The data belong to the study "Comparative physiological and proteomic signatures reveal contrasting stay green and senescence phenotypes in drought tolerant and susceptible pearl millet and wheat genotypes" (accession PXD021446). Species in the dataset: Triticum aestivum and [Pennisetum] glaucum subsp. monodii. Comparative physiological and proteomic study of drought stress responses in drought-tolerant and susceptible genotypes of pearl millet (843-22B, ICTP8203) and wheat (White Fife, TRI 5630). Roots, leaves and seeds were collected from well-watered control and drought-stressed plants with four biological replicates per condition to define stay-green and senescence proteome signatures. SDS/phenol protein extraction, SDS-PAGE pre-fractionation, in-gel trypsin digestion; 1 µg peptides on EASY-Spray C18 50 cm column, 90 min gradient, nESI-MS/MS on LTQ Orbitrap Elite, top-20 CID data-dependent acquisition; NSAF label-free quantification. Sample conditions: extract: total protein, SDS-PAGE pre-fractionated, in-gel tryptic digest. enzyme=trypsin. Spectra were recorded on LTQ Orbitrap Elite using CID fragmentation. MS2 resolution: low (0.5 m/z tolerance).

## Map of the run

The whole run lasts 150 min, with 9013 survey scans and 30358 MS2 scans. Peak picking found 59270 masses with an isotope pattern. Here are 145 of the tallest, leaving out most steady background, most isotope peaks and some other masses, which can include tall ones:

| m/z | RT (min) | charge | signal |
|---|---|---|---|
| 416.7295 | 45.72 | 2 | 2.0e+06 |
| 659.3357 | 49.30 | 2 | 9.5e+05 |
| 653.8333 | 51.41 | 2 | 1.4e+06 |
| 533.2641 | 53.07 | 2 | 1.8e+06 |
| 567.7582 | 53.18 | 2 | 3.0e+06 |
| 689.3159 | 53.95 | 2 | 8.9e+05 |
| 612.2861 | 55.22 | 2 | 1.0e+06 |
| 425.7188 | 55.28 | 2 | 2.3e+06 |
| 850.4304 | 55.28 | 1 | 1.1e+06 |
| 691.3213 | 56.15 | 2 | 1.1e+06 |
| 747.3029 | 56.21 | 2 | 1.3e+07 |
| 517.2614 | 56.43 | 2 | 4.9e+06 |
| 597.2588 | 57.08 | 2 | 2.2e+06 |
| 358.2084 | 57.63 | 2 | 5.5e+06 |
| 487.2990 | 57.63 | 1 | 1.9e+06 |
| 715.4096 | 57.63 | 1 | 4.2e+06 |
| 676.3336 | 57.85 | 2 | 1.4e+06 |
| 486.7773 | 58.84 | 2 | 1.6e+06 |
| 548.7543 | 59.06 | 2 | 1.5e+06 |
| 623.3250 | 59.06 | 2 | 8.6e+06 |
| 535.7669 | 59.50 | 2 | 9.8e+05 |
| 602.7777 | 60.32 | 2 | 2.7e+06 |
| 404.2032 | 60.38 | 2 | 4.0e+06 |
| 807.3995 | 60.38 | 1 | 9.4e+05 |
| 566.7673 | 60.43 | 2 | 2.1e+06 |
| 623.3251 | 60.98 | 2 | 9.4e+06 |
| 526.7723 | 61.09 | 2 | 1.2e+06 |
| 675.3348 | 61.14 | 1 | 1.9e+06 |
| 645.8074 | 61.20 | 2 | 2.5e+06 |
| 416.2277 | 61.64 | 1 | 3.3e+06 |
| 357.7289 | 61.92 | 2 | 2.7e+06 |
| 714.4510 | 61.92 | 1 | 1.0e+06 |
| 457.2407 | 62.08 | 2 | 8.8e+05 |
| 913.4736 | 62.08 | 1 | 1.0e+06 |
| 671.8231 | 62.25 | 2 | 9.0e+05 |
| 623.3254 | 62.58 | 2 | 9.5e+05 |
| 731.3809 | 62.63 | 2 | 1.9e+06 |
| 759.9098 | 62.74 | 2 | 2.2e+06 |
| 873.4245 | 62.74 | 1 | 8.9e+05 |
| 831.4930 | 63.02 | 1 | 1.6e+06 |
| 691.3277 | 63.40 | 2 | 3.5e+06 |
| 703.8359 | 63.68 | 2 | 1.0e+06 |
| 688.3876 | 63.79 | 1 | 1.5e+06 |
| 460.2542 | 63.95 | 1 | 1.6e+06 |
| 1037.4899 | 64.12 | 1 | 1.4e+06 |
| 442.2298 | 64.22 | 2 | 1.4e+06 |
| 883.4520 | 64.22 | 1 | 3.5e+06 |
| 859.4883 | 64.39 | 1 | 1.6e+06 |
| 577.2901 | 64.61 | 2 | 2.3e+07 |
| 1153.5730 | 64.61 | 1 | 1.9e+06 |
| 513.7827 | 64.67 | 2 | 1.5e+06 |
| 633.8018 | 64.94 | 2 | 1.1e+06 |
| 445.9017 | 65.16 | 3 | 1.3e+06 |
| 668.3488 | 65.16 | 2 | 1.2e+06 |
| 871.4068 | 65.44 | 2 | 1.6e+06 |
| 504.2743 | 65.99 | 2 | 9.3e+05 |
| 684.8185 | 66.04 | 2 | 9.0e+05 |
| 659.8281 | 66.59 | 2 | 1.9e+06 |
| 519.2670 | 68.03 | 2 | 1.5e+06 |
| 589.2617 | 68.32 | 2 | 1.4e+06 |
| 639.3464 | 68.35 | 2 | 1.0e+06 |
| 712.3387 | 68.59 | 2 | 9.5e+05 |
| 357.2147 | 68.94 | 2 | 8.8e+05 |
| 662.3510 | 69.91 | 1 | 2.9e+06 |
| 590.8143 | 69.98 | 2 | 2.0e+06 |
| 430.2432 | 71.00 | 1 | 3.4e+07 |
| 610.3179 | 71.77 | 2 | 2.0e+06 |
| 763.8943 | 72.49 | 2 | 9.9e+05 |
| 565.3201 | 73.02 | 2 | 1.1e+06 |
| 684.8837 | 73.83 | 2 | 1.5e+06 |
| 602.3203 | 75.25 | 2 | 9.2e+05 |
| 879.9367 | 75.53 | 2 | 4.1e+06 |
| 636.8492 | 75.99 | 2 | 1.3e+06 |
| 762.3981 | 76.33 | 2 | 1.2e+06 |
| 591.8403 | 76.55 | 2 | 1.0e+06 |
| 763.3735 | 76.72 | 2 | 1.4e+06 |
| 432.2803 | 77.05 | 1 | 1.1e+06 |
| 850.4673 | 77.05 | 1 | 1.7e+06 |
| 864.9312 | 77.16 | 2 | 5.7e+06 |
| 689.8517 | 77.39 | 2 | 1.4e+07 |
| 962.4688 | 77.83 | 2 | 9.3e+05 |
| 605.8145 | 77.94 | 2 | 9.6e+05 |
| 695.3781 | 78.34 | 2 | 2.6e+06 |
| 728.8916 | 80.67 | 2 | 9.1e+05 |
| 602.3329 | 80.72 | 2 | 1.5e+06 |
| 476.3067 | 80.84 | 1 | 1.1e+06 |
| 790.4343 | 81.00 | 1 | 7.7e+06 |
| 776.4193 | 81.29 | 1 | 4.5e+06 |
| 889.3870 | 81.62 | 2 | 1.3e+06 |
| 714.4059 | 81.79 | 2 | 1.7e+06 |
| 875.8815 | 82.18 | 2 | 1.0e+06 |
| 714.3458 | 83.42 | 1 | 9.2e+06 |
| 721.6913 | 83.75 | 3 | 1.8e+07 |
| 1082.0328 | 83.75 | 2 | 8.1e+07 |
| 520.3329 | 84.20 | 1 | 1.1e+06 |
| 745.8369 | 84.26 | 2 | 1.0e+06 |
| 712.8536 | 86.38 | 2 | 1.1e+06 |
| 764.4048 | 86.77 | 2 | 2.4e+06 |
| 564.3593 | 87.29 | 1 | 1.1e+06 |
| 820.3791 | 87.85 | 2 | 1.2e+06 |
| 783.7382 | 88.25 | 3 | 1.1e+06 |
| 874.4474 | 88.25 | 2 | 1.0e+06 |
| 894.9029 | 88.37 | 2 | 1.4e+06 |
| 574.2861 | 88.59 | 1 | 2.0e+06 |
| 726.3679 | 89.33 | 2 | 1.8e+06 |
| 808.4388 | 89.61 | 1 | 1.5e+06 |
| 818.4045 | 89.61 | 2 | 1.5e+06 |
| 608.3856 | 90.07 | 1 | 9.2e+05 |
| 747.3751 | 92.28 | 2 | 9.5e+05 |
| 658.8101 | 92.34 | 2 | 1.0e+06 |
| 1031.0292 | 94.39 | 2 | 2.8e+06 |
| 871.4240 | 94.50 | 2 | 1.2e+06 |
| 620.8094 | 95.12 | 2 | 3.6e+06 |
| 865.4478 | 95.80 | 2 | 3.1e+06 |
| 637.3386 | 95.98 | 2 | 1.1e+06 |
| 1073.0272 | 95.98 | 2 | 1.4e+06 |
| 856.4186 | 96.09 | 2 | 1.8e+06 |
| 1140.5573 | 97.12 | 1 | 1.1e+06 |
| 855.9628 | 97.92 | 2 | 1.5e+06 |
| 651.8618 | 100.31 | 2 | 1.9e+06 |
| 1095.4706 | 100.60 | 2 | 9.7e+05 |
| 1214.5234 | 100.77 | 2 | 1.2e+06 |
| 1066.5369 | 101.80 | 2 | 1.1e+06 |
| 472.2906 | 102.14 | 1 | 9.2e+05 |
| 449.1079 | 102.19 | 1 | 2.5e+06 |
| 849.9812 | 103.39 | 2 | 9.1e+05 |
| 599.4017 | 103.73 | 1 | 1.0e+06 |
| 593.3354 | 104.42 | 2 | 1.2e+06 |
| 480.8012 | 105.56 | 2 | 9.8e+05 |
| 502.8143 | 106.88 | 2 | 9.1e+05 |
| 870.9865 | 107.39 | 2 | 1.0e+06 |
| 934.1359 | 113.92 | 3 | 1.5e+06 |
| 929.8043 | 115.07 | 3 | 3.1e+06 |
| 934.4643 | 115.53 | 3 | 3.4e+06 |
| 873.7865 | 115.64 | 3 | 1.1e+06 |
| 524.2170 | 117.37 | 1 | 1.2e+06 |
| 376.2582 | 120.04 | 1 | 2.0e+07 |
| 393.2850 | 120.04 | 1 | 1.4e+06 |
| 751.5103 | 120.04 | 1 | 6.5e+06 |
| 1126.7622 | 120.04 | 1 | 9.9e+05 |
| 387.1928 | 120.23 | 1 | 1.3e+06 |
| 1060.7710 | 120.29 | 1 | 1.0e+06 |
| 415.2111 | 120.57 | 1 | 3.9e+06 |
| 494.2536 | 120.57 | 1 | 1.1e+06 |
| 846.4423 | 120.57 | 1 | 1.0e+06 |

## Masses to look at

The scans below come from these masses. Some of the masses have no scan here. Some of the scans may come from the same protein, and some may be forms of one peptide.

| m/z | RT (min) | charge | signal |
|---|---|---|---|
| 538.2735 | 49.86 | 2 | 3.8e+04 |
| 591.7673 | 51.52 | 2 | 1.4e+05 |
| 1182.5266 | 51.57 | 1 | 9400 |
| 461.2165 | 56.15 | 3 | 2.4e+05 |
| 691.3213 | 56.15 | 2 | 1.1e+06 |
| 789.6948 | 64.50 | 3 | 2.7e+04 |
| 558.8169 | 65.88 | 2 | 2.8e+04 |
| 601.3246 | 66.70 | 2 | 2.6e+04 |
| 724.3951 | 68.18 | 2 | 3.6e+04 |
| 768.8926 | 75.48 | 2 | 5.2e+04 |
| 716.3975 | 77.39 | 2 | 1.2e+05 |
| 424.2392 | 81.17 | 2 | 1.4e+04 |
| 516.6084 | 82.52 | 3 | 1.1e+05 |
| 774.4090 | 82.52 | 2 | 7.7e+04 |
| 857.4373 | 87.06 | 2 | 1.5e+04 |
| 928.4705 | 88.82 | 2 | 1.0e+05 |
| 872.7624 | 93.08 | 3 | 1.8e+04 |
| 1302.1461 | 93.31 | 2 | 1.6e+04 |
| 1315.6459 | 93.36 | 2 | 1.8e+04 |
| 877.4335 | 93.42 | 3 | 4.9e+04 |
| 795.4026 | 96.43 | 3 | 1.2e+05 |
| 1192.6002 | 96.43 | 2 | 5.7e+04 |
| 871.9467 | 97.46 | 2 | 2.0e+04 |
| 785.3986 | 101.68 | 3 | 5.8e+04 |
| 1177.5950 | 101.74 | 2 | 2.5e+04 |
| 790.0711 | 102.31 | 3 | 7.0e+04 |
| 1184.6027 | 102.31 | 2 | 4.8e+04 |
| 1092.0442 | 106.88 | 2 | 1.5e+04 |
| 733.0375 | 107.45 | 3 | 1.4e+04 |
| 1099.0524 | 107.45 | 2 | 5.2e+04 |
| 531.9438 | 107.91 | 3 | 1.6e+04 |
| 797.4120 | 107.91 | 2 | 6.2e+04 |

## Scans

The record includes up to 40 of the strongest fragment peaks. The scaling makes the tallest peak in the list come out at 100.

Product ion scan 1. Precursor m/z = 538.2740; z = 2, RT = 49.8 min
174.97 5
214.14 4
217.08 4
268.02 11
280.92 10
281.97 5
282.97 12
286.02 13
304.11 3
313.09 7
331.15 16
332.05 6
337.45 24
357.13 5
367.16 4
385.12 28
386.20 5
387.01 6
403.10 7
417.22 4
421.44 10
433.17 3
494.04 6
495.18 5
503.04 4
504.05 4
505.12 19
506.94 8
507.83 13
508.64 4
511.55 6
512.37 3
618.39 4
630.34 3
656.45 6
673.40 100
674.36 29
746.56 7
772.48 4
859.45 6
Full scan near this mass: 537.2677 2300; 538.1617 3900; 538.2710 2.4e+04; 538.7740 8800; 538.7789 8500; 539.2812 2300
Rank 1: DTSVPK[Carbamyl]ETR
Posterior probability: 90%
Other possibilities: -
Protein: Uncharacterized protein (CFC21_084146, A0A9R1I995, Triticum aestivum)
Explained peaks: 174.97 is y1 | 673.40 is y5 | 337.45 is y5(2+) | 859.45 is y7 | 217.08 is b2 | 304.11 is b3 | 403.10 is b4 | 656.45 is y5-NH3 | 421.44 is y7-H2O(2+) | 286.02 is b3-H2O | 385.12 is b4-H2O | 386.20 is b4-H2O isotope | 674.36 is y5 isotope

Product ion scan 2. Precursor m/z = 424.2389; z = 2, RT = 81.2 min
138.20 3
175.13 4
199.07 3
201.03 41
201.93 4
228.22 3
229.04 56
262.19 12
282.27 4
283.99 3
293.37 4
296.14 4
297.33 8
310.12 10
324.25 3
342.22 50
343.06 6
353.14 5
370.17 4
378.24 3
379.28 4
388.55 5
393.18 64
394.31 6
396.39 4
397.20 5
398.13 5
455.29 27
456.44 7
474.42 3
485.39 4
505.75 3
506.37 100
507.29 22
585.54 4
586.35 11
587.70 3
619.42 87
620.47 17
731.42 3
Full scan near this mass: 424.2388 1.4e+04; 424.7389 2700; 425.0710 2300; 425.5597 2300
Rank 1: DLILMSR
Posterior probability: 50%
Other possibilities: DLLLMSR [50%]
Protein: Eukaryotic translation initiation factor 3 subunit C (CFC21_073709, A0A9R1HLY7, Triticum aestivum)
Explained peaks (best match): 175.13 is y1 | 262.19 is y2 | 393.18 is y3 | 506.37 is y4 | 619.42 is y5 | 310.12 is y5(2+) | 229.04 is b2 | 342.22 is b3 | 455.29 is b4 | 586.35 is b5 | 324.25 is b3-H2O | 201.03 is a2 | 394.31 is y3 isotope | 456.44 is b4 isotope | 507.29 is y4 isotope | 620.47 is y5 isotope

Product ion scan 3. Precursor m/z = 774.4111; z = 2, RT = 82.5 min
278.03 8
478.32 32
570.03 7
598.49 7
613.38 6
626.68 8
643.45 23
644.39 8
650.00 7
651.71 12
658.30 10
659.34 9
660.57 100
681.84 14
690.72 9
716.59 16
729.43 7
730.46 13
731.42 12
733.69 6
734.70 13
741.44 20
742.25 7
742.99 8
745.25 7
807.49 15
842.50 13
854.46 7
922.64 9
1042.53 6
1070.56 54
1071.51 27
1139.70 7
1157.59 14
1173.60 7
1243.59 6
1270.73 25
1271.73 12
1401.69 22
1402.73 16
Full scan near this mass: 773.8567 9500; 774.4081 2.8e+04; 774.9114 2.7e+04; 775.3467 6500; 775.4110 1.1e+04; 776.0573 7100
Rank 1: LDLAGRDLTDSLMK
Posterior probability: 99%
Other possibilities: -
Protein: Actin (LOC123185737, A0A3B5XT63, Triticum aestivum)
Explained peaks: 278.03 is y2 | 478.32 is y4 | 807.49 is y7 | 922.64 is y8 | 660.57 is y12(2+) | 741.44 is b7 | 854.46 is b8 | 1070.56 is b10 | 1157.59 is b11 | 1270.73 is b12 | 1401.69 is b13 | 1139.70 is b11-H2O | 598.49 is a6 | 1042.53 is a10 | 742.25 is b7 isotope | 1071.51 is b10 isotope | 1271.73 is b12 isotope | 1402.73 is b13 isotope

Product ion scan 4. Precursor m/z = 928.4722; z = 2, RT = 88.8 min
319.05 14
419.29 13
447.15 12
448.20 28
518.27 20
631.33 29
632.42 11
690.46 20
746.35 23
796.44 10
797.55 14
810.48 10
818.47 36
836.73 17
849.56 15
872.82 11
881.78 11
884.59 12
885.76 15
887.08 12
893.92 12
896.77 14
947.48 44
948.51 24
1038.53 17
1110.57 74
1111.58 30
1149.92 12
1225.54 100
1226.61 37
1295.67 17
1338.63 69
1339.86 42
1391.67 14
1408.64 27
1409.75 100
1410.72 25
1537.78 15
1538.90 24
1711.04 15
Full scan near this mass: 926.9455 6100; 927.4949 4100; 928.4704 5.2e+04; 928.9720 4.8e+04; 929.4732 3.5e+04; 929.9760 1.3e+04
Rank 1: LAYVALDYEQELETAK
Posterior probability: 99%
Other possibilities: -
Protein: Actin (LOC123185737, A0A3B5XT63, Triticum aestivum)
Explained peaks: 448.20 is y4 | 690.46 is y6 | 818.47 is y7 | 947.48 is y8 | 1110.57 is y9 | 1225.54 is y10 | 1338.63 is y11 | 1409.75 is y12 | 836.73 is y14(2+) | 447.15 is b4 | 518.27 is b5 | 631.33 is b6 | 746.35 is b7 | 1038.53 is b9 | 1295.67 is b11 | 1408.64 is b12 | 1537.78 is b13 | 419.29 is a4 | 1391.67 is b12-NH3 or y12-H2O | 632.42 is b6 isotope | 948.51 is y8 isotope | 1111.58 is y9 isotope | 1226.61 is y10 isotope | 1410.72 is y12 isotope

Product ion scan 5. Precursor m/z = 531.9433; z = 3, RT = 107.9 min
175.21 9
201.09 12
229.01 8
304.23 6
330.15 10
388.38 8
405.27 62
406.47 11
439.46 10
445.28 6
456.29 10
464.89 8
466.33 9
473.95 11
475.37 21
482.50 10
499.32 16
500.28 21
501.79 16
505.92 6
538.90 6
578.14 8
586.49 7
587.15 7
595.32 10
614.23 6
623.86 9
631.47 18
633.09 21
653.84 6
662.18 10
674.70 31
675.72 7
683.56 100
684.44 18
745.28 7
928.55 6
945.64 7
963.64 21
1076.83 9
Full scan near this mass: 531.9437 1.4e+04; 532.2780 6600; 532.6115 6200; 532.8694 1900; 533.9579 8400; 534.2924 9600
Rank 1: DLTDSLM[Oxidation]K[Carbamyl]ILTER
Posterior probability: 85%
Other possibilities: -
Protein: Actin (LOC123185737, A0A3B5XT63, Triticum aestivum)
Explained peaks: 175.21 is y1 | 304.23 is y2 | 405.27 is y3 | 631.47 is y5 | 475.37 is y7(2+) | 633.09 is y10(2+) | 683.56 is y11(2+) | 456.29 is y11(3+) | 229.01 is b2 | 330.15 is b3 | 445.28 is b4 | 963.64 is b8 | 482.50 is b8(2+) | 1076.83 is b9 | 538.90 is b9(2+) | 595.32 is b10(2+) | 500.28 is y4-H2O | 466.33 is y7-H2O(2+) | 623.86 is y10-H2O(2+) | 674.70 is y11-H2O(2+) | 945.64 is b8-H2O | 586.49 is b10-H2O(2+) | 201.09 is a2 | 406.47 is y3 isotope

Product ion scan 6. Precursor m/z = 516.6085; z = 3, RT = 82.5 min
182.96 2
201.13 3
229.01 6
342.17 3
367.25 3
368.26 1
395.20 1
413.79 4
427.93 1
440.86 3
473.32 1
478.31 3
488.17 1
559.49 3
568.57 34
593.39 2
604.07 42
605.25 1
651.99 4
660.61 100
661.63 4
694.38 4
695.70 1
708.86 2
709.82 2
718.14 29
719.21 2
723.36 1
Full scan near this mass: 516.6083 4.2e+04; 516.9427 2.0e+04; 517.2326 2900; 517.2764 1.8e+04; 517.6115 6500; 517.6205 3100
Rank 1: LDLAGRDLTDSLMK
Posterior probability: 99%
Other possibilities: -
Protein: Actin (LOC123185737, A0A3B5XT63, Triticum aestivum)
Explained peaks: 694.38 is y6 | 568.57 is y10(2+) | 604.07 is y11(2+) | 660.61 is y12(2+) | 440.86 is y12(3+) | 718.14 is y13(2+) | 229.01 is b2 | 342.17 is b3 | 559.49 is y10-H2O(2+) | 201.13 is a2

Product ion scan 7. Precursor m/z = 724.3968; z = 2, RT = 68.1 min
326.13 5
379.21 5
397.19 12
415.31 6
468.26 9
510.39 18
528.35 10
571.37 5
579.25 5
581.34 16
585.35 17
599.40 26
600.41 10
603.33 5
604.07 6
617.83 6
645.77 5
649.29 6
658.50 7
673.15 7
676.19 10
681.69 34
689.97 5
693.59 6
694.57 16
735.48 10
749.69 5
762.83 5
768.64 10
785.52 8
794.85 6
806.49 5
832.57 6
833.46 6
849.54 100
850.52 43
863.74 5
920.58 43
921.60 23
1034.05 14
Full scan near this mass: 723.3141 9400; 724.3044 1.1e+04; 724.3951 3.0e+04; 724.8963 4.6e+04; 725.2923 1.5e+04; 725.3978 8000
Rank 1: EITALAPSSM[Oxidation]K[Carbamyl]IK
Posterior probability: 35%
Other possibilities: -
Protein: Actin (LOC123185737, A0A3B5XT63, Triticum aestivum), if the peptide is right
Explained peaks: 849.54 is y7 | 920.58 is y8 | 603.33 is y11(2+) | 415.31 is b4 | 528.35 is b5 | 599.40 is b6 | 735.48 is y6-NH3 | 832.57 is y7-NH3 | 326.13 is b3-H2O | 397.19 is b4-H2O | 510.39 is b5-H2O | 581.34 is b6-H2O | 571.37 is a6 | 600.41 is b6 isotope | 850.52 is y7 isotope | 921.60 is y8 isotope

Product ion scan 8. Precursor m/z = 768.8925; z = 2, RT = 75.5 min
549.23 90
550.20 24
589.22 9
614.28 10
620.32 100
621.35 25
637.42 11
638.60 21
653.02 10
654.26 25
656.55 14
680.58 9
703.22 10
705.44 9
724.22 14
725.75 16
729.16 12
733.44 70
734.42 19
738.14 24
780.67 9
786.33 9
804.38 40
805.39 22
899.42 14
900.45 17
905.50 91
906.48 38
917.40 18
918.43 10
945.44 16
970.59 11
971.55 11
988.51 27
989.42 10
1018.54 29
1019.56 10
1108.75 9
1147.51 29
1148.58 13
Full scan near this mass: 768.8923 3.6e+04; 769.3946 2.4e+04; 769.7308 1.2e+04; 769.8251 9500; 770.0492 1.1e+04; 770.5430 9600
Rank 1: MSK[Carbamyl]EITALAPSSMK
Posterior probability: 90%
Other possibilities: -
Protein: Actin (LOC123185737, A0A3B5XT63, Triticum aestivum)
Explained peaks: 549.23 is y5 | 620.32 is y6 | 804.38 is y8 | 905.50 is y9 | 1018.54 is y10 | 1147.51 is y11 | 917.40 is b8 | 988.51 is b9 | 614.28 is b5-H2O | 786.33 is b7-H2O | 899.42 is b8-H2O | 900.45 is b8-NH3 | 970.59 is b9-H2O | 971.55 is b9-NH3 | 705.44 is a6 | 733.44 is y7 or b6 | 550.20 is y5 isotope | 621.35 is y6 isotope | 805.39 is y8 isotope | 906.48 is y9 isotope | 918.43 is b8 isotope | 989.42 is b9 isotope | 1019.56 is y10 isotope | 1148.58 is y11 isotope

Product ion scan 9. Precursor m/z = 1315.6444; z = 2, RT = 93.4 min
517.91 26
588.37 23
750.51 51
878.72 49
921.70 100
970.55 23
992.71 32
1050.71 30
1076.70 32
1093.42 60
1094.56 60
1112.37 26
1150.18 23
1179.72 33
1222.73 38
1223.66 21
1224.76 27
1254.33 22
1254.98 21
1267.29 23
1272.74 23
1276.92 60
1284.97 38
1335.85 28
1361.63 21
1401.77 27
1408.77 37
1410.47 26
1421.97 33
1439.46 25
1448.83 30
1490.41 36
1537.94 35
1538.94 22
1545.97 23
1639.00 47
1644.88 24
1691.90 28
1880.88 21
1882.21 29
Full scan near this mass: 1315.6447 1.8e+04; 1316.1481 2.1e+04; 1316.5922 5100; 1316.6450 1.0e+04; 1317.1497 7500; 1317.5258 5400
Rank 1: LAYVALDYEQELETAK[Carbamyl]NSSSVEK
Posterior probability: 40%
Other possibilities: -
Protein: Actin (LOC123185737, A0A3B5XT63, Triticum aestivum), if the peptide is right
Explained peaks: 750.51 is y7 | 921.70 is y8 | 992.71 is y9 | 1222.73 is y11 | 1335.85 is y12 | 1408.77 is b12 | 1537.94 is b13 | 1639.00 is b14 | 1880.88 is b16 | 1691.90 is b15-H2O | 1223.66 is y11 isotope | 1538.94 is b13 isotope

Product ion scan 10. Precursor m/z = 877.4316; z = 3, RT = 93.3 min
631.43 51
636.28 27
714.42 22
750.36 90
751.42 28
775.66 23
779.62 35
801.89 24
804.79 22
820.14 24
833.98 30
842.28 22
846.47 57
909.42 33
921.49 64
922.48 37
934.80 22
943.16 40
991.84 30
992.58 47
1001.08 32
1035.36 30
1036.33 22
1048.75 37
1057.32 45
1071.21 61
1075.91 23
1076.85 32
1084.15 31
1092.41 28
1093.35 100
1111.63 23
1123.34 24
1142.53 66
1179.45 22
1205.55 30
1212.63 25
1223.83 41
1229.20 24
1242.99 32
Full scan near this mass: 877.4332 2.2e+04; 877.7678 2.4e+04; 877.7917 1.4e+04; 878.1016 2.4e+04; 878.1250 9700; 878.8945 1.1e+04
Rank 1: LAYVALDYEQELETAK[Carbamyl]NSSSVEK
Posterior probability: 90%
Other possibilities: -
Protein: Actin (LOC123185737, A0A3B5XT63, Triticum aestivum)
Explained peaks: 636.28 is y6 | 750.36 is y7 | 921.49 is y8 | 992.58 is y9 | 943.16 is y16(2+) | 1057.32 is y18(2+) | 1092.41 is y19(2+) | 1142.53 is y20(2+) | 1223.83 is y21(2+) | 631.43 is b6 | 909.42 is b8 | 820.14 is b14(2+) | 1242.99 is b22(2+) | 846.47 is b15-H2O(2+) | 751.42 is y7 isotope | 922.48 is y8 isotope

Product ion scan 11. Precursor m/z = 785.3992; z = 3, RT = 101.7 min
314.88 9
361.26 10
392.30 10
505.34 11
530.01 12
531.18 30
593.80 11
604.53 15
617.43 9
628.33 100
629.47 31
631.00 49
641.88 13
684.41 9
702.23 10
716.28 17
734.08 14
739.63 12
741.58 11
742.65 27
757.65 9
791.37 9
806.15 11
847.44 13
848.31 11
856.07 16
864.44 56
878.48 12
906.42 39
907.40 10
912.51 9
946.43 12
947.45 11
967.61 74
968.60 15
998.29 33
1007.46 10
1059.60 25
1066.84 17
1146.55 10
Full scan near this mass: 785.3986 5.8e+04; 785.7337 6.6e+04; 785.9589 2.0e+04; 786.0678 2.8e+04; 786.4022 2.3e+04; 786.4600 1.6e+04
Rank 1: K[Carbamyl]DLYGNIVLSGGSTMFPGIADR
Posterior probability: 55%
Other possibilities: [Carbamyl]-KDLYGNIVLSGGSTMFPGIADR [30%]
Protein: a variant or close relative of Actin (LOC123185737, A0A3B5XT63, Triticum aestivum)
Explained peaks (best match): 361.26 is y3 | 531.18 is y5 | 628.33 is y6 | 314.88 is y6(2+) | 906.42 is y8 | 1007.46 is y9 | 847.44 is b7 | 946.43 is b8 | 1059.60 is b9 | 1146.55 is b10 | 631.00 is b12(2+) | 912.51 is b17(2+) | 716.28 is b6-H2O | 593.80 is b11-NH3(2+) or b11-H2O(2+) | 629.47 is y6 isotope | 907.40 is y8 isotope

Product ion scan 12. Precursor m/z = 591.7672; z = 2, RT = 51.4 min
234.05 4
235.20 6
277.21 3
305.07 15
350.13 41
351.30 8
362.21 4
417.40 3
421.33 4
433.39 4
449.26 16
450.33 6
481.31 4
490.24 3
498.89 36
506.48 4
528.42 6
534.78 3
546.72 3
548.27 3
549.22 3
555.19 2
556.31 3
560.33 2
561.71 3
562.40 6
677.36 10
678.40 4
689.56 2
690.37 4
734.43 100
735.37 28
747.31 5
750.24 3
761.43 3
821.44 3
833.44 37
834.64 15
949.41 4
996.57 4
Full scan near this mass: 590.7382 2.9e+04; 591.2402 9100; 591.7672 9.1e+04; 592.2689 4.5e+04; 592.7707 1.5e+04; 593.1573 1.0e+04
Rank 1: DAYVGDEAQSK
Posterior probability: 99%
Other possibilities: -
Protein: Actin (LOC123185737, A0A3B5XT63, Triticum aestivum)
Explained peaks: 234.05 is y2 | 362.21 is y3 | 433.39 is y4 | 562.40 is y5 | 677.36 is y6 | 734.43 is y7 | 833.44 is y8 | 417.40 is y8(2+) | 996.57 is y9 | 498.89 is y9(2+) | 350.13 is b3 | 449.26 is b4 | 750.24 is b7 | 821.44 is b8 | 949.41 is b9 | 421.33 is a4 | 351.30 is b3 isotope | 450.33 is b4 isotope | 678.40 is y6 isotope | 735.37 is y7 isotope | 834.64 is y8 isotope

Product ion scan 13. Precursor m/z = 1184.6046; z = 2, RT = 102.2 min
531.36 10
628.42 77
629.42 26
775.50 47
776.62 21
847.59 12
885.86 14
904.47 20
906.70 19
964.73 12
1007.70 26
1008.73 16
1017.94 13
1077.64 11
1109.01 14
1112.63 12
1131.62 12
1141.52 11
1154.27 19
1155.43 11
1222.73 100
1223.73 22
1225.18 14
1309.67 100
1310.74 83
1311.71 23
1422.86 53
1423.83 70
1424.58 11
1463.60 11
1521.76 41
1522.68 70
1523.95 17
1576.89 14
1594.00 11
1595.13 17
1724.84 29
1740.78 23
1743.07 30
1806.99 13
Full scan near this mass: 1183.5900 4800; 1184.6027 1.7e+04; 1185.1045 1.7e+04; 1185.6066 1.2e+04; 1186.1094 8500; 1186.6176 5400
Rank 1: K[Carbamyl]DLYGNIVLSGGTTMFPGIADR
Posterior probability: 25%
Other possibilities: [Carbamyl]-KDLYGNIVLSGGTTMFPGIADR [10%]
Protein: Actin (LOC123185737, A0A3B5XT63, Triticum aestivum), if the peptide is right
Explained peaks (best match): 531.36 is y5 | 628.42 is y6 | 775.50 is y7 | 906.70 is y8 | 1007.70 is y9 | 1222.73 is y12 | 1309.67 is y13 | 1422.86 is y14 | 1521.76 is y15 | 847.59 is b7 | 1594.00 is b15 | 1740.78 is b16 | 1576.89 is b15-NH3 | 629.42 is y6 isotope | 776.62 is y7 isotope | 1008.73 is y9 isotope | 1223.73 is y12 isotope | 1310.74 is y13 isotope

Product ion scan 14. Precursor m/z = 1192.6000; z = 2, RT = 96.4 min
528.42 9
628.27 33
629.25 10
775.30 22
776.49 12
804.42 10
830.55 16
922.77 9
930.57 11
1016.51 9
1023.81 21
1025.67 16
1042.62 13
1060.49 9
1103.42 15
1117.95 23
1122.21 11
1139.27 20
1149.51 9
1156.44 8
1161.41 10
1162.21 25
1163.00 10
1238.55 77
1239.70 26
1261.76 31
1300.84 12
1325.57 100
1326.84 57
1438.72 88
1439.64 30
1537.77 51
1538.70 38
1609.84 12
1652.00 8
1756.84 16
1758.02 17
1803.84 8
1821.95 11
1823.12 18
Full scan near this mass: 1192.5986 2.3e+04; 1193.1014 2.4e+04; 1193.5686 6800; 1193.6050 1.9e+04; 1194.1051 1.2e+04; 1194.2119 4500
Rank 1: K[Carbamyl]DLYGNIVLSGGTTM[Oxidation]FPGIADR
Posterior probability: 35%
Other possibilities: -
Protein: Actin (LOC123185737, A0A3B5XT63, Triticum aestivum), if the peptide is right
Explained peaks: 628.27 is y6 | 775.30 is y7 | 1238.55 is y12 | 1325.57 is y13 | 1438.72 is y14 | 1537.77 is y15 | 1821.95 is y18 | 1609.84 is b15 | 1756.84 is b16 | 1803.84 is y18-H2O | 1042.62 is b9-NH3 | 629.25 is y6 isotope | 776.49 is y7 isotope | 1239.70 is y12 isotope | 1439.64 is y14 isotope | 1538.70 is y15 isotope | 1758.02 is b16 isotope

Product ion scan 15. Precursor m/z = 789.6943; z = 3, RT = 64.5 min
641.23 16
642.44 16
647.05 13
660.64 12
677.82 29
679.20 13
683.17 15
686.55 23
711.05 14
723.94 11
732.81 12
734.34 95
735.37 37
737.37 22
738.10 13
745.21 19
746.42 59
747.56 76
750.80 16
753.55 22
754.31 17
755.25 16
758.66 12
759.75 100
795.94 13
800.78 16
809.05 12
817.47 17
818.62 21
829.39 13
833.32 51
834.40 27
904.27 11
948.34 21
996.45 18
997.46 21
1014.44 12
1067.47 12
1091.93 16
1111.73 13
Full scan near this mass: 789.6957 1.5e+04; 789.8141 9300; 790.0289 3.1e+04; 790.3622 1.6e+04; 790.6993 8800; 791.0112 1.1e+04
Rank 1: HTGVM[Oxidation]VGMGQK[Carbamyl]DAYVGDEAQSK
Posterior probability: 30%
Other possibilities: HTGVMVGM[Oxidation]GQK[Carbamyl]DAYVGDEAQSK [10%]
Protein: Actin (LOC123185737, A0A3B5XT63, Triticum aestivum), if the peptide is right
Explained peaks (best match): 734.34 is y7 | 833.32 is y8 | 996.45 is y9 | 641.23 is b6 | 829.39 is b8 | 1014.44 is b10 | 686.55 is b13(2+) | 817.47 is b15(2+) | 1067.47 is y10 or b20(2+) | 735.37 is y7 isotope | 834.40 is y8 isotope

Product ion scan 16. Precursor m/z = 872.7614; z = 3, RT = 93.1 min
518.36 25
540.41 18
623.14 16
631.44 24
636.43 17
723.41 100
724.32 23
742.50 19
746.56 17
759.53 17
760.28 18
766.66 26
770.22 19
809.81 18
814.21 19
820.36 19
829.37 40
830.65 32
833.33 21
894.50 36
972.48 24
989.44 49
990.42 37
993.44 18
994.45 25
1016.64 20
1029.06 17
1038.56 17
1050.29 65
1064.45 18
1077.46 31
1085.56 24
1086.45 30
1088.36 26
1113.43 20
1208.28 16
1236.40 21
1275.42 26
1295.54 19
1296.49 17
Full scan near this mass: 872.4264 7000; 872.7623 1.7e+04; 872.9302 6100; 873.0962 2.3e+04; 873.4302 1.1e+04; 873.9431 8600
Rank 1: LAYVALDYEQELENAK[Carbamyl]SSSSVEK
Posterior probability: 90%
Other possibilities: -
Protein: a variant or close relative of Actin (LOC123185737, A0A3B5XT63, Triticum aestivum)
Explained peaks: 636.43 is y6 | 723.41 is y7 | 894.50 is y8 | 540.41 is y10(2+) | 993.44 is y17(2+) | 1050.29 is y18(2+) | 1085.56 is y19(2+) | 518.36 is b5 | 631.44 is b6 | 746.56 is b7 | 1038.56 is b9 | 1295.54 is b11 | 724.32 is y7 isotope | 1296.49 is b11 isotope

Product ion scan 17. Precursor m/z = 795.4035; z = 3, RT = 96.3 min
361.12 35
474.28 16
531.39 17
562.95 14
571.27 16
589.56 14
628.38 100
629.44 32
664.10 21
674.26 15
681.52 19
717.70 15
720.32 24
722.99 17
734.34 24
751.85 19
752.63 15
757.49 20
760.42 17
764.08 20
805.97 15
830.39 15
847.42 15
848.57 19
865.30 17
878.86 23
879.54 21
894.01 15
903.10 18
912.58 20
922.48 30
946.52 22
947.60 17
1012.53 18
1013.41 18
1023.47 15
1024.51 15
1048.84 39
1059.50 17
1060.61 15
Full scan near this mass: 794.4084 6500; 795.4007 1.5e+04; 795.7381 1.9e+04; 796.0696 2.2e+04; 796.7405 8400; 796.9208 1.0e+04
Rank 1: K[Carbamyl]DLYGNIVLSGGTTM[Oxidation]FPGIADR
Posterior probability: 75%
Other possibilities: [Carbamyl]-KDLYGNIVLSGGTTM[Oxidation]FPGIADR [15%]
Protein: Actin (LOC123185737, A0A3B5XT63, Triticum aestivum)
Explained peaks (best match): 361.12 is y3 | 474.28 is y4 | 531.39 is y5 | 628.38 is y6 | 922.48 is y8 | 1023.47 is y9 | 562.95 is y10(2+) | 720.32 is y14(2+) | 734.34 is b6 | 847.42 is b7 | 946.52 is b8 | 1059.50 is b9 | 681.52 is b13(2+) | 878.86 is b16(2+) | 1012.53 is b19(2+) | 830.39 is b7-NH3 | 722.99 is b14-H2O(2+) | 629.44 is y6 isotope | 947.60 is b8 isotope

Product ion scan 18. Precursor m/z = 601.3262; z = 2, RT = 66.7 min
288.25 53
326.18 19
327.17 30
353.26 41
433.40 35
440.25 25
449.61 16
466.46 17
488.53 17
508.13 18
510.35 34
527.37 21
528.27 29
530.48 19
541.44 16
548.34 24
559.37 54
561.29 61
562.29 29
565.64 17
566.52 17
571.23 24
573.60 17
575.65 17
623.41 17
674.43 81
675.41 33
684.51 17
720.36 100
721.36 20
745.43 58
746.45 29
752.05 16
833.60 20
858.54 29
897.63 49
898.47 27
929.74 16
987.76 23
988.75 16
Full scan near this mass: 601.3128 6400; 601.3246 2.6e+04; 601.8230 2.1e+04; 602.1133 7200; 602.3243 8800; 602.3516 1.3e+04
Rank 1: LTELALQEER
Posterior probability: 99%
Other possibilities: -
Protein: TFIID subunit TAF5 NTD2 domain-containing protein (LOC123112804, A0A3B6LQT3, Triticum aestivum)
Explained peaks: 433.40 is y3 | 561.29 is y4 | 674.43 is y5 | 745.43 is y6 | 858.54 is y7 | 987.76 is y8 | 528.27 is b5 | 326.18 is b3-H2O | 510.35 is b5-H2O | 623.41 is b6-H2O | 562.29 is y4 isotope | 675.41 is y5 isotope | 746.45 is y6 isotope | 988.75 is y8 isotope

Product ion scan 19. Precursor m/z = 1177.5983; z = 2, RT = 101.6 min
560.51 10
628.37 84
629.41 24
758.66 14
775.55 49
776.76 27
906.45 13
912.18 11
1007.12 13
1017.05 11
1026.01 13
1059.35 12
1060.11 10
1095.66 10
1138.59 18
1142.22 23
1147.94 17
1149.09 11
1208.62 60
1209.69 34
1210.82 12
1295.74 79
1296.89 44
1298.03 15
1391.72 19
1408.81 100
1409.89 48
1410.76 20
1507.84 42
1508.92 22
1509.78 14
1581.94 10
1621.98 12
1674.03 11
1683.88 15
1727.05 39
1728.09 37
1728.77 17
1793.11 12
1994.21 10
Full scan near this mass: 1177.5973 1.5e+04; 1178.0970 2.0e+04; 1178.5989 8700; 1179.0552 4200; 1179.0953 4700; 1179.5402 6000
Rank 1: K[Carbamyl]DLYGNIVLSGGSTMFPGIADR
Posterior probability: 25%
Other possibilities: [Carbamyl]-KDLYGNIVLSGGSTMFPGIADR [10%]
Protein: a variant or close relative of Actin (LOC123185737, A0A3B5XT63, Triticum aestivum), if the peptide is right
Explained peaks (best match): 628.37 is y6 | 775.55 is y7 | 906.45 is y8 | 1208.62 is y12 | 1295.74 is y13 | 1408.81 is y14 | 1507.84 is y15 | 1727.05 is b16 | 1994.21 is b19 | 1391.72 is y14-NH3 | 629.41 is y6 isotope | 1209.69 is y12 isotope | 1296.89 is y13 isotope | 1409.89 is y14 isotope | 1508.92 is y15 isotope | 1728.09 is b16 isotope

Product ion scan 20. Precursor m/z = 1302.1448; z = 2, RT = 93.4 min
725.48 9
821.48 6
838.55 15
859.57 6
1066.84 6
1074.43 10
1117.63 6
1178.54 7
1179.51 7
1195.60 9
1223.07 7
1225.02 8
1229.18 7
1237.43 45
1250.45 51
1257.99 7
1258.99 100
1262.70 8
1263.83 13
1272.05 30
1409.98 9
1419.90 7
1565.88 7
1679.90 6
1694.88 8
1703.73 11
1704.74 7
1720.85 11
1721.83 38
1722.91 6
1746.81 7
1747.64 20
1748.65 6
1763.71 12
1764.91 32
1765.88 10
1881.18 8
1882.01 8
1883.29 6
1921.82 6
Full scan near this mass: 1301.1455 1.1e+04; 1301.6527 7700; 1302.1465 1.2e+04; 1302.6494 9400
Rank 1: LAYVALDYEQELETAK[Carbamyl]SSSSVEK
Posterior probability: 20%
Other possibilities: LAYVALDYEQELETAKSSSSVEK[Carbamyl] [15%]
Protein: a variant or close relative of Actin (LOC123185737, A0A3B5XT63, Triticum aestivum), if the peptide is right
Explained peaks (best match): 1066.84 is y10 | 1195.60 is y11 | 1565.88 is y14 | 1694.88 is y15 | 1881.18 is b16 | 1229.18 is b22(2+) | 1178.54 is y11-NH3 | 1419.90 is y13-H2O | 1882.01 is b16 isotope

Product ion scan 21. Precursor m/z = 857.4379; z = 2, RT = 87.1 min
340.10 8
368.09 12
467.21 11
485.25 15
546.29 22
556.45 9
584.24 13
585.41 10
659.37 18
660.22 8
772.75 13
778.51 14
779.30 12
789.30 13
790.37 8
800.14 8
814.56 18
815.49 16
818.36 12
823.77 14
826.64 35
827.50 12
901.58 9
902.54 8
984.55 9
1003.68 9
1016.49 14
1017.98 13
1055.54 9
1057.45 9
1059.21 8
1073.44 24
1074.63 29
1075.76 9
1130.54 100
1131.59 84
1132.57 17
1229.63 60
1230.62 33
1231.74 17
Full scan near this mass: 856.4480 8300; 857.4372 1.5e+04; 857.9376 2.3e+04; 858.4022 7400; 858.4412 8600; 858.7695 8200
Rank 1: AAGADVVGGDELIEEIR
Posterior probability: 99%
Other possibilities: -
Protein: Large ribosomal subunit protein uL1c (LOC123156903, A0A3B6RLQ1, Triticum aestivum)
Explained peaks: 546.29 is y4 | 659.37 is y5 | 901.58 is y7 | 1016.49 is y8 | 1073.44 is y9 | 1130.54 is y10 | 1229.63 is y11 | 485.25 is b6 | 584.24 is b7 | 1055.54 is b12 | 368.09 is b5-H2O | 467.21 is b6-H2O | 660.22 is y5 isotope | 1131.59 is y10 isotope | 1230.62 is y11 isotope

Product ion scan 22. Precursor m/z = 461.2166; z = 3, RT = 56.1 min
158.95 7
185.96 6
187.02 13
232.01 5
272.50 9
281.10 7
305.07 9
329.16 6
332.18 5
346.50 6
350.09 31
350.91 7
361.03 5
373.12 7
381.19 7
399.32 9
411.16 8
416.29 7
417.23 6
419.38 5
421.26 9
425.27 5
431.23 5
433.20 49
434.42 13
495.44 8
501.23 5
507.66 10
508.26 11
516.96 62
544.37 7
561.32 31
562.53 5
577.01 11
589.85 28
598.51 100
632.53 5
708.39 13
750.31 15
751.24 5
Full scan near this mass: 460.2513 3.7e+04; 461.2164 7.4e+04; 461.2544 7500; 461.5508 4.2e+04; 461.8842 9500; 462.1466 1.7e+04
Relative to scan 12, the neutral mass is about 199.11 Da heavier. Shared peaks include that scan's b3 and b7. Moved by the same mass, divided by the ion's charge: that scan's y2 to 433.20 (y3 here), y3 to 561.32 (y4 here), y8(2+) to 516.96 (y9(2+) here), y9(2+) to 598.51 (y10(2+) here).
Rank 1: DAYVGDEAQSK[Carbamyl]R
Posterior probability: 90%
Other possibilities: -
Protein: Actin (LOC123185737, A0A3B5XT63, Triticum aestivum)
Explained peaks: 433.20 is y3 | 561.32 is y4 | 281.10 is y4(2+) | 381.19 is y6(2+) | 516.96 is y9(2+) | 598.51 is y10(2+) | 399.32 is y10(3+) | 187.02 is b2 | 350.09 is b3 | 750.31 is b7 | 411.16 is b8(2+) | 329.16 is y2-NH3 | 332.18 is b3-H2O | 431.23 is b4-H2O | 158.95 is a2 | 421.26 is a4 | 350.91 is b3 isotope | 751.24 is b7 isotope

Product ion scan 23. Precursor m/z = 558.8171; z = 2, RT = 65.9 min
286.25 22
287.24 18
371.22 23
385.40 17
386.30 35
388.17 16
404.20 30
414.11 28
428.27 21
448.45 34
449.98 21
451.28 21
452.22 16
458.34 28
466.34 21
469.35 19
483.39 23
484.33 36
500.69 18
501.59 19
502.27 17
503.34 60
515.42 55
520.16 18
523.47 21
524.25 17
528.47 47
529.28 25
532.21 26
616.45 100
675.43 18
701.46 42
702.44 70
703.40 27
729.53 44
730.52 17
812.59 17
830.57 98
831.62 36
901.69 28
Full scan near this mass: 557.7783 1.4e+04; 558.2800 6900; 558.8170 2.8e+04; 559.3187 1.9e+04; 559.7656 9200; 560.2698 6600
Rank 1: DK[Carbamyl]TILVEQK
Posterior probability: 90%
Other possibilities: -
Protein: Uncharacterized protein (CFC21_084146, A0A9R1I995, Triticum aestivum)
Explained peaks: 404.20 is y3 | 503.34 is y4 | 616.45 is y5 | 729.53 is y6 | 830.57 is y7 | 501.59 is y8(2+) | 287.24 is b2 | 388.17 is b3 | 386.30 is y3-H2O | 812.59 is y7-H2O | 371.22 is b3-NH3 | 483.39 is b4-H2O | 484.33 is b4-NH3 | 730.52 is y6 isotope | 831.62 is y7 isotope

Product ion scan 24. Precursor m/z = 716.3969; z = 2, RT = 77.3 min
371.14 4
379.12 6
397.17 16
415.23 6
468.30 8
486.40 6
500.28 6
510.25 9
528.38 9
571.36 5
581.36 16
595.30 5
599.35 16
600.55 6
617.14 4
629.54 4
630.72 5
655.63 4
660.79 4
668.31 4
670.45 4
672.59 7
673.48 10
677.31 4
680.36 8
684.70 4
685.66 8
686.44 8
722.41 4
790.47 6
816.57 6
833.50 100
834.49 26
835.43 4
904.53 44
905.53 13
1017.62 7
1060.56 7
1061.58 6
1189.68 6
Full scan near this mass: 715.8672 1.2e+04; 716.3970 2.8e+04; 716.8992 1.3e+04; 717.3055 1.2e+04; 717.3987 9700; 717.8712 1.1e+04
Rank 1: EITALAPSSMK[Carbamyl]IK
Posterior probability: 35%
Other possibilities: -
Protein: Actin (LOC123185737, A0A3B5XT63, Triticum aestivum), if the peptide is right
Explained peaks: 833.50 is y7 | 904.53 is y8 | 1017.62 is y9 | 1189.68 is y11 | 595.30 is y11(2+) | 415.23 is b4 | 528.38 is b5 | 599.35 is b6 | 397.17 is b4-H2O | 510.25 is b5-H2O | 581.36 is b6-H2O | 571.36 is a6 | 600.55 is b6 isotope | 834.49 is y7 isotope | 905.53 is y8 isotope

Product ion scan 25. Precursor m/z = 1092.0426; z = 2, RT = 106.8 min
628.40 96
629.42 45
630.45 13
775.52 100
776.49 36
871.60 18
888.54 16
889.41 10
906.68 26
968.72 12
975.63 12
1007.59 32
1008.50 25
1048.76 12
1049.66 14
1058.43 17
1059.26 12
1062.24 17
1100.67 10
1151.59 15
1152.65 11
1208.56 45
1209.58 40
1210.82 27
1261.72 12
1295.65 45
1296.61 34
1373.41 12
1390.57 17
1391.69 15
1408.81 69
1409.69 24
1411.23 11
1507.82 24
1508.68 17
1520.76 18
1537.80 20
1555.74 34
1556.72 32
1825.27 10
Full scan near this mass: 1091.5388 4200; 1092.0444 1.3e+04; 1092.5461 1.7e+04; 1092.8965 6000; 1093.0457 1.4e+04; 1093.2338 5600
Rank 1: DLYGNIVLSGGSTMFPGIADR
Posterior probability: 90%
Other possibilities: -
Protein: a variant or close relative of Actin (LOC123185737, A0A3B5XT63, Triticum aestivum)
Explained peaks: 628.40 is y6 | 775.52 is y7 | 906.68 is y8 | 1007.59 is y9 | 1151.59 is y11 | 1208.56 is y12 | 1295.65 is y13 | 1408.81 is y14 | 1507.82 is y15 | 888.54 is b8 | 975.63 is b9 | 1555.74 is b15 | 871.60 is b8-NH3 | 1537.80 is b15-H2O | 629.42 is y6 isotope | 776.49 is y7 isotope | 889.41 is b8 isotope | 1008.50 is y9 isotope | 1152.65 is y11 isotope | 1209.58 is y12 isotope | 1296.61 is y13 isotope | 1409.69 is y14 isotope | 1508.68 is y15 isotope | 1556.72 is b15 isotope

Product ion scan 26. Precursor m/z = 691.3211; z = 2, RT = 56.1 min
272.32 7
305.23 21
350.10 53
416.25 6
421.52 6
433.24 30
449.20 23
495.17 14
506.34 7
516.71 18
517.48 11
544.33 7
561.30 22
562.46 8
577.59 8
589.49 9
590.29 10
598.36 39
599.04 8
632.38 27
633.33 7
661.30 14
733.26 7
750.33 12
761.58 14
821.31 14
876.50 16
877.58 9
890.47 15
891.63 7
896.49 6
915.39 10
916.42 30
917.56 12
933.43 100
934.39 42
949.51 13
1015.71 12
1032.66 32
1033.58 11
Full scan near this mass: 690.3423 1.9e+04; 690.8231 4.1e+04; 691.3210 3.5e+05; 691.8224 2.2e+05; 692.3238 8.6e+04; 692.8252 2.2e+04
The same neutral mass as scan 22, at another charge and at about the same time. The peaks in common include that scan's b3, b7, y3, y4, y9(2+) and y10(2+).
Rank 1: DAYVGDEAQSK[Carbamyl]R
Posterior probability: 90%
Other possibilities: -
Protein: Actin (LOC123185737, A0A3B5XT63, Triticum aestivum)
Explained peaks: 433.24 is y3 | 561.30 is y4 | 632.38 is y5 | 876.50 is y7 | 933.43 is y8 | 1032.66 is y9 | 516.71 is y9(2+) | 598.36 is y10(2+) | 350.10 is b3 | 449.20 is b4 | 506.34 is b5 | 750.33 is b7 | 821.31 is b8 | 949.51 is b9 | 416.25 is y3-NH3 | 544.33 is y4-NH3 | 915.39 is y8-H2O | 916.42 is y8-NH3 | 589.49 is y10-H2O(2+) | 733.26 is b7-NH3 | 562.46 is y4 isotope | 633.33 is y5 isotope | 877.58 is y7 isotope | 917.56 is y8-NH3 isotope | 934.39 is y8 isotope | 1033.58 is y9 isotope

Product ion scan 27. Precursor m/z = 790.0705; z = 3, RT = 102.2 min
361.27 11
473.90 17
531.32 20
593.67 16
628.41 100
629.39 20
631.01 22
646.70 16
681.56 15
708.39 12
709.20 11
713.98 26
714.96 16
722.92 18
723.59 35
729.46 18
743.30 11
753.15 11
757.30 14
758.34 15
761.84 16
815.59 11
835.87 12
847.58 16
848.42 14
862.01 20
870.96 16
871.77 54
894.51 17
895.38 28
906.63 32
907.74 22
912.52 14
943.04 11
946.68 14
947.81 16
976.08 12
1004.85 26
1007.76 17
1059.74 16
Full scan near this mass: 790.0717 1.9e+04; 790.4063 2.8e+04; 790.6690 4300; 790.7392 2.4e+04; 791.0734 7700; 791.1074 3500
Rank 1: K[Carbamyl]DLYGNIVLSGGTTMFPGIADR
Posterior probability: 30%
Other possibilities: [Carbamyl]-KDLYGNIVLSGGTTMFPGIADR [10%]
Protein: Actin (LOC123185737, A0A3B5XT63, Triticum aestivum), if the peptide is right
Explained peaks (best match): 361.27 is y3 | 531.32 is y5 | 628.41 is y6 | 906.63 is y8 | 1007.76 is y9 | 761.84 is y15(2+) | 847.58 is b7 | 946.68 is b8 | 473.90 is b8(2+) | 1059.74 is b9 | 631.01 is b12(2+) | 681.56 is b13(2+) | 870.96 is b16(2+) | 1004.85 is b19(2+) | 593.67 is b11-H2O(2+) | 629.39 is y6 isotope | 907.74 is y8 isotope

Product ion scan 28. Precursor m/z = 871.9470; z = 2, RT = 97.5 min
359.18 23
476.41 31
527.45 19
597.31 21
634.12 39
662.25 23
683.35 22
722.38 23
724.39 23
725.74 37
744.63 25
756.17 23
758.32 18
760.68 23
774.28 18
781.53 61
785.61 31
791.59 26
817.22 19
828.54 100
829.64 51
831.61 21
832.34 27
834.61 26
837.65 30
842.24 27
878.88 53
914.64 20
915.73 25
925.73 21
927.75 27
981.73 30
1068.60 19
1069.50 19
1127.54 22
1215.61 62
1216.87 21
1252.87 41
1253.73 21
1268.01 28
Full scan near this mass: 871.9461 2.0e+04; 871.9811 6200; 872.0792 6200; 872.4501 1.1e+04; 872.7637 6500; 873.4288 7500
Rank 1: AITEIFSEAGFTDITK
Posterior probability: 90%
Other possibilities: -
Protein: Uncharacterized protein (CFC21_084146, A0A9R1I995, Triticum aestivum)
Explained peaks: 476.41 is y4 | 724.39 is y6 | 781.53 is y7 | 981.73 is y9 | 1068.60 is y10 | 1215.61 is y11 | 834.61 is y8-H2O | 744.63 is b7-H2O

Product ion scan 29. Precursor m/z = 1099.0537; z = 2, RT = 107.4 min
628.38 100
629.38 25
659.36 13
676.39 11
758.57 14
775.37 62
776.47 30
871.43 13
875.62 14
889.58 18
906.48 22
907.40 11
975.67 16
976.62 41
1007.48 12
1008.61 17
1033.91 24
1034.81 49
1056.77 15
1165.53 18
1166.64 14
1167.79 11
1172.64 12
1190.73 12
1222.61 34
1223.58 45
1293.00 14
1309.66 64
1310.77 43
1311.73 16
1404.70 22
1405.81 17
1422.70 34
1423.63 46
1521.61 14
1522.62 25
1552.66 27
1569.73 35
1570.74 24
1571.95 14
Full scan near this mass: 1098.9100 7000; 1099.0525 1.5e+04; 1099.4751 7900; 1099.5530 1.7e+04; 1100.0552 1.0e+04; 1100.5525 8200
Rank 1: DLYGNIVLSGGTTMFPGIADR
Posterior probability: 90%
Other possibilities: -
Protein: Actin (LOC123185737, A0A3B5XT63, Triticum aestivum)
Explained peaks: 628.38 is y6 | 906.48 is y8 | 1007.48 is y9 | 1165.53 is y11 | 1222.61 is y12 | 1309.66 is y13 | 1422.70 is y14 | 676.39 is b6 | 1190.73 is b12 | 1569.73 is b15 | 659.36 is b6-NH3 | 871.43 is b8-NH3 | 1172.64 is b12-H2O | 1552.66 is b15-NH3 | 775.37 is y7 or b7 | 1404.70 is b14-H2O or y14-H2O | 629.38 is y6 isotope | 907.40 is y8 isotope | 1166.64 is y11 isotope | 1310.77 is y13 isotope | 1570.74 is b15 isotope

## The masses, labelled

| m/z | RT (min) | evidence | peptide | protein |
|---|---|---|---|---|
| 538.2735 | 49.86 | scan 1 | DTSVPK[Carbamyl]ETR | Uncharacterized protein (A0A9R1I995) |
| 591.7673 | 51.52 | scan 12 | DAYVGDEAQSK | Actin (A0A3B5XT63) |
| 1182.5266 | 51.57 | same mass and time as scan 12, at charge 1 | DAYVGDEAQSK | Actin (A0A3B5XT63) |
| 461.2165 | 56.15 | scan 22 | DAYVGDEAQSK[Carbamyl]R | Actin (A0A3B5XT63) |
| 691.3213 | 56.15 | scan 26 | DAYVGDEAQSK[Carbamyl]R | Actin (A0A3B5XT63) |
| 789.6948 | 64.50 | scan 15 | HTGVM[Oxidation]VGMGQK[Carbamyl]DAYVGDEAQSK (only a guess) | Actin (A0A3B5XT63), if the peptide is right |
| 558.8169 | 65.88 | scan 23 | DK[Carbamyl]TILVEQK | Uncharacterized protein (A0A9R1I995) |
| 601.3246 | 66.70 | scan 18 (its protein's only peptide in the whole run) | LTELALQEER | TFIID subunit TAF5 NTD2 domain-containing protein (A0A3B6LQT3) (rests on one peptide) |
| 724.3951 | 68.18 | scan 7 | EITALAPSSM[Oxidation]K[Carbamyl]IK (only a guess) | Actin (A0A3B5XT63), if the peptide is right |
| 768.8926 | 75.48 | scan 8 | MSK[Carbamyl]EITALAPSSMK | Actin (A0A3B5XT63) |
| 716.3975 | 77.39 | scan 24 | EITALAPSSMK[Carbamyl]IK (only a guess) | Actin (A0A3B5XT63), if the peptide is right |
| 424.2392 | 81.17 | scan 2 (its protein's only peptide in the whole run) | DLILMSR (I or L uncertain) | Eukaryotic translation initiation factor 3 subunit C (A0A9R1HLY7) (rests on one peptide) |
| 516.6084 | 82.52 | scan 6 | LDLAGRDLTDSLMK | Actin (A0A3B5XT63) |
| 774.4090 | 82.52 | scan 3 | LDLAGRDLTDSLMK | Actin (A0A3B5XT63) |
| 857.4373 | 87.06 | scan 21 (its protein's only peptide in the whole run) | AAGADVVGGDELIEEIR | Large ribosomal subunit protein uL1c (A0A3B6RLQ1) (rests on one peptide) |
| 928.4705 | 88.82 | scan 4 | LAYVALDYEQELETAK | Actin (A0A3B5XT63) |
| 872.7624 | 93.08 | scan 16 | LAYVALDYEQELENAK[Carbamyl]SSSSVEK | a variant or close relative of Actin (A0A3B5XT63) |
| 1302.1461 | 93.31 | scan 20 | LAYVALDYEQELETAK[Carbamyl]SSSSVEK (only a guess) | a variant or close relative of Actin (A0A3B5XT63), if the peptide is right |
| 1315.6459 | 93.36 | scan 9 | LAYVALDYEQELETAK[Carbamyl]NSSSVEK (only a guess) | Actin (A0A3B5XT63), if the peptide is right |
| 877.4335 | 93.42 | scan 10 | LAYVALDYEQELETAK[Carbamyl]NSSSVEK | Actin (A0A3B5XT63) |
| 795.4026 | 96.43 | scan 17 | K[Carbamyl]DLYGNIVLSGGTTM[Oxidation]FPGIADR (site uncertain) | Actin (A0A3B5XT63) |
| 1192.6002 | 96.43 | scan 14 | K[Carbamyl]DLYGNIVLSGGTTM[Oxidation]FPGIADR (only a guess) | Actin (A0A3B5XT63), if the peptide is right |
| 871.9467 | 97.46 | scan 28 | AITEIFSEAGFTDITK | Uncharacterized protein (A0A9R1I995) |
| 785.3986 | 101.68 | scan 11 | K[Carbamyl]DLYGNIVLSGGSTMFPGIADR (site uncertain) | a variant or close relative of Actin (A0A3B5XT63) |
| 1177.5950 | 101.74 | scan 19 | K[Carbamyl]DLYGNIVLSGGSTMFPGIADR (only a guess) | a variant or close relative of Actin (A0A3B5XT63), if the peptide is right |
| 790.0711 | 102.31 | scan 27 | K[Carbamyl]DLYGNIVLSGGTTMFPGIADR (only a guess) | Actin (A0A3B5XT63), if the peptide is right |
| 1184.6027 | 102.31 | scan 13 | K[Carbamyl]DLYGNIVLSGGTTMFPGIADR (only a guess) | Actin (A0A3B5XT63), if the peptide is right |
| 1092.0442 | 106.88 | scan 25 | DLYGNIVLSGGSTMFPGIADR | a variant or close relative of Actin (A0A3B5XT63) |
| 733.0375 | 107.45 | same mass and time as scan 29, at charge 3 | DLYGNIVLSGGTTMFPGIADR | Actin (A0A3B5XT63) |
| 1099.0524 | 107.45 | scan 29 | DLYGNIVLSGGTTMFPGIADR | Actin (A0A3B5XT63) |
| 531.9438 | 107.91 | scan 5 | DLTDSLM[Oxidation]K[Carbamyl]ILTER | Actin (A0A3B5XT63) |
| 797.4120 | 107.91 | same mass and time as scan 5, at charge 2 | DLTDSLM[Oxidation]K[Carbamyl]ILTER | Actin (A0A3B5XT63) |

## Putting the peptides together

- Scans 1, 23 and 28: 3 peptides of Uncharacterized protein (CFC21_084146, A0A9R1I995, Triticum aestivum). These scans cover residues 97-105, 108-123 and 185-193 of its 232 residues.
- Scans 3, 4, 5, 6, 8, 10, 11, 12, 16, 17, 22, 25, 26 and 29: 12 peptides of Actin (LOC123185737, A0A3B5XT63, Triticum aestivum) or of its close relatives. Scans 7, 9, 13, 14, 15, 19, 20, 24 and 27 may belong here too.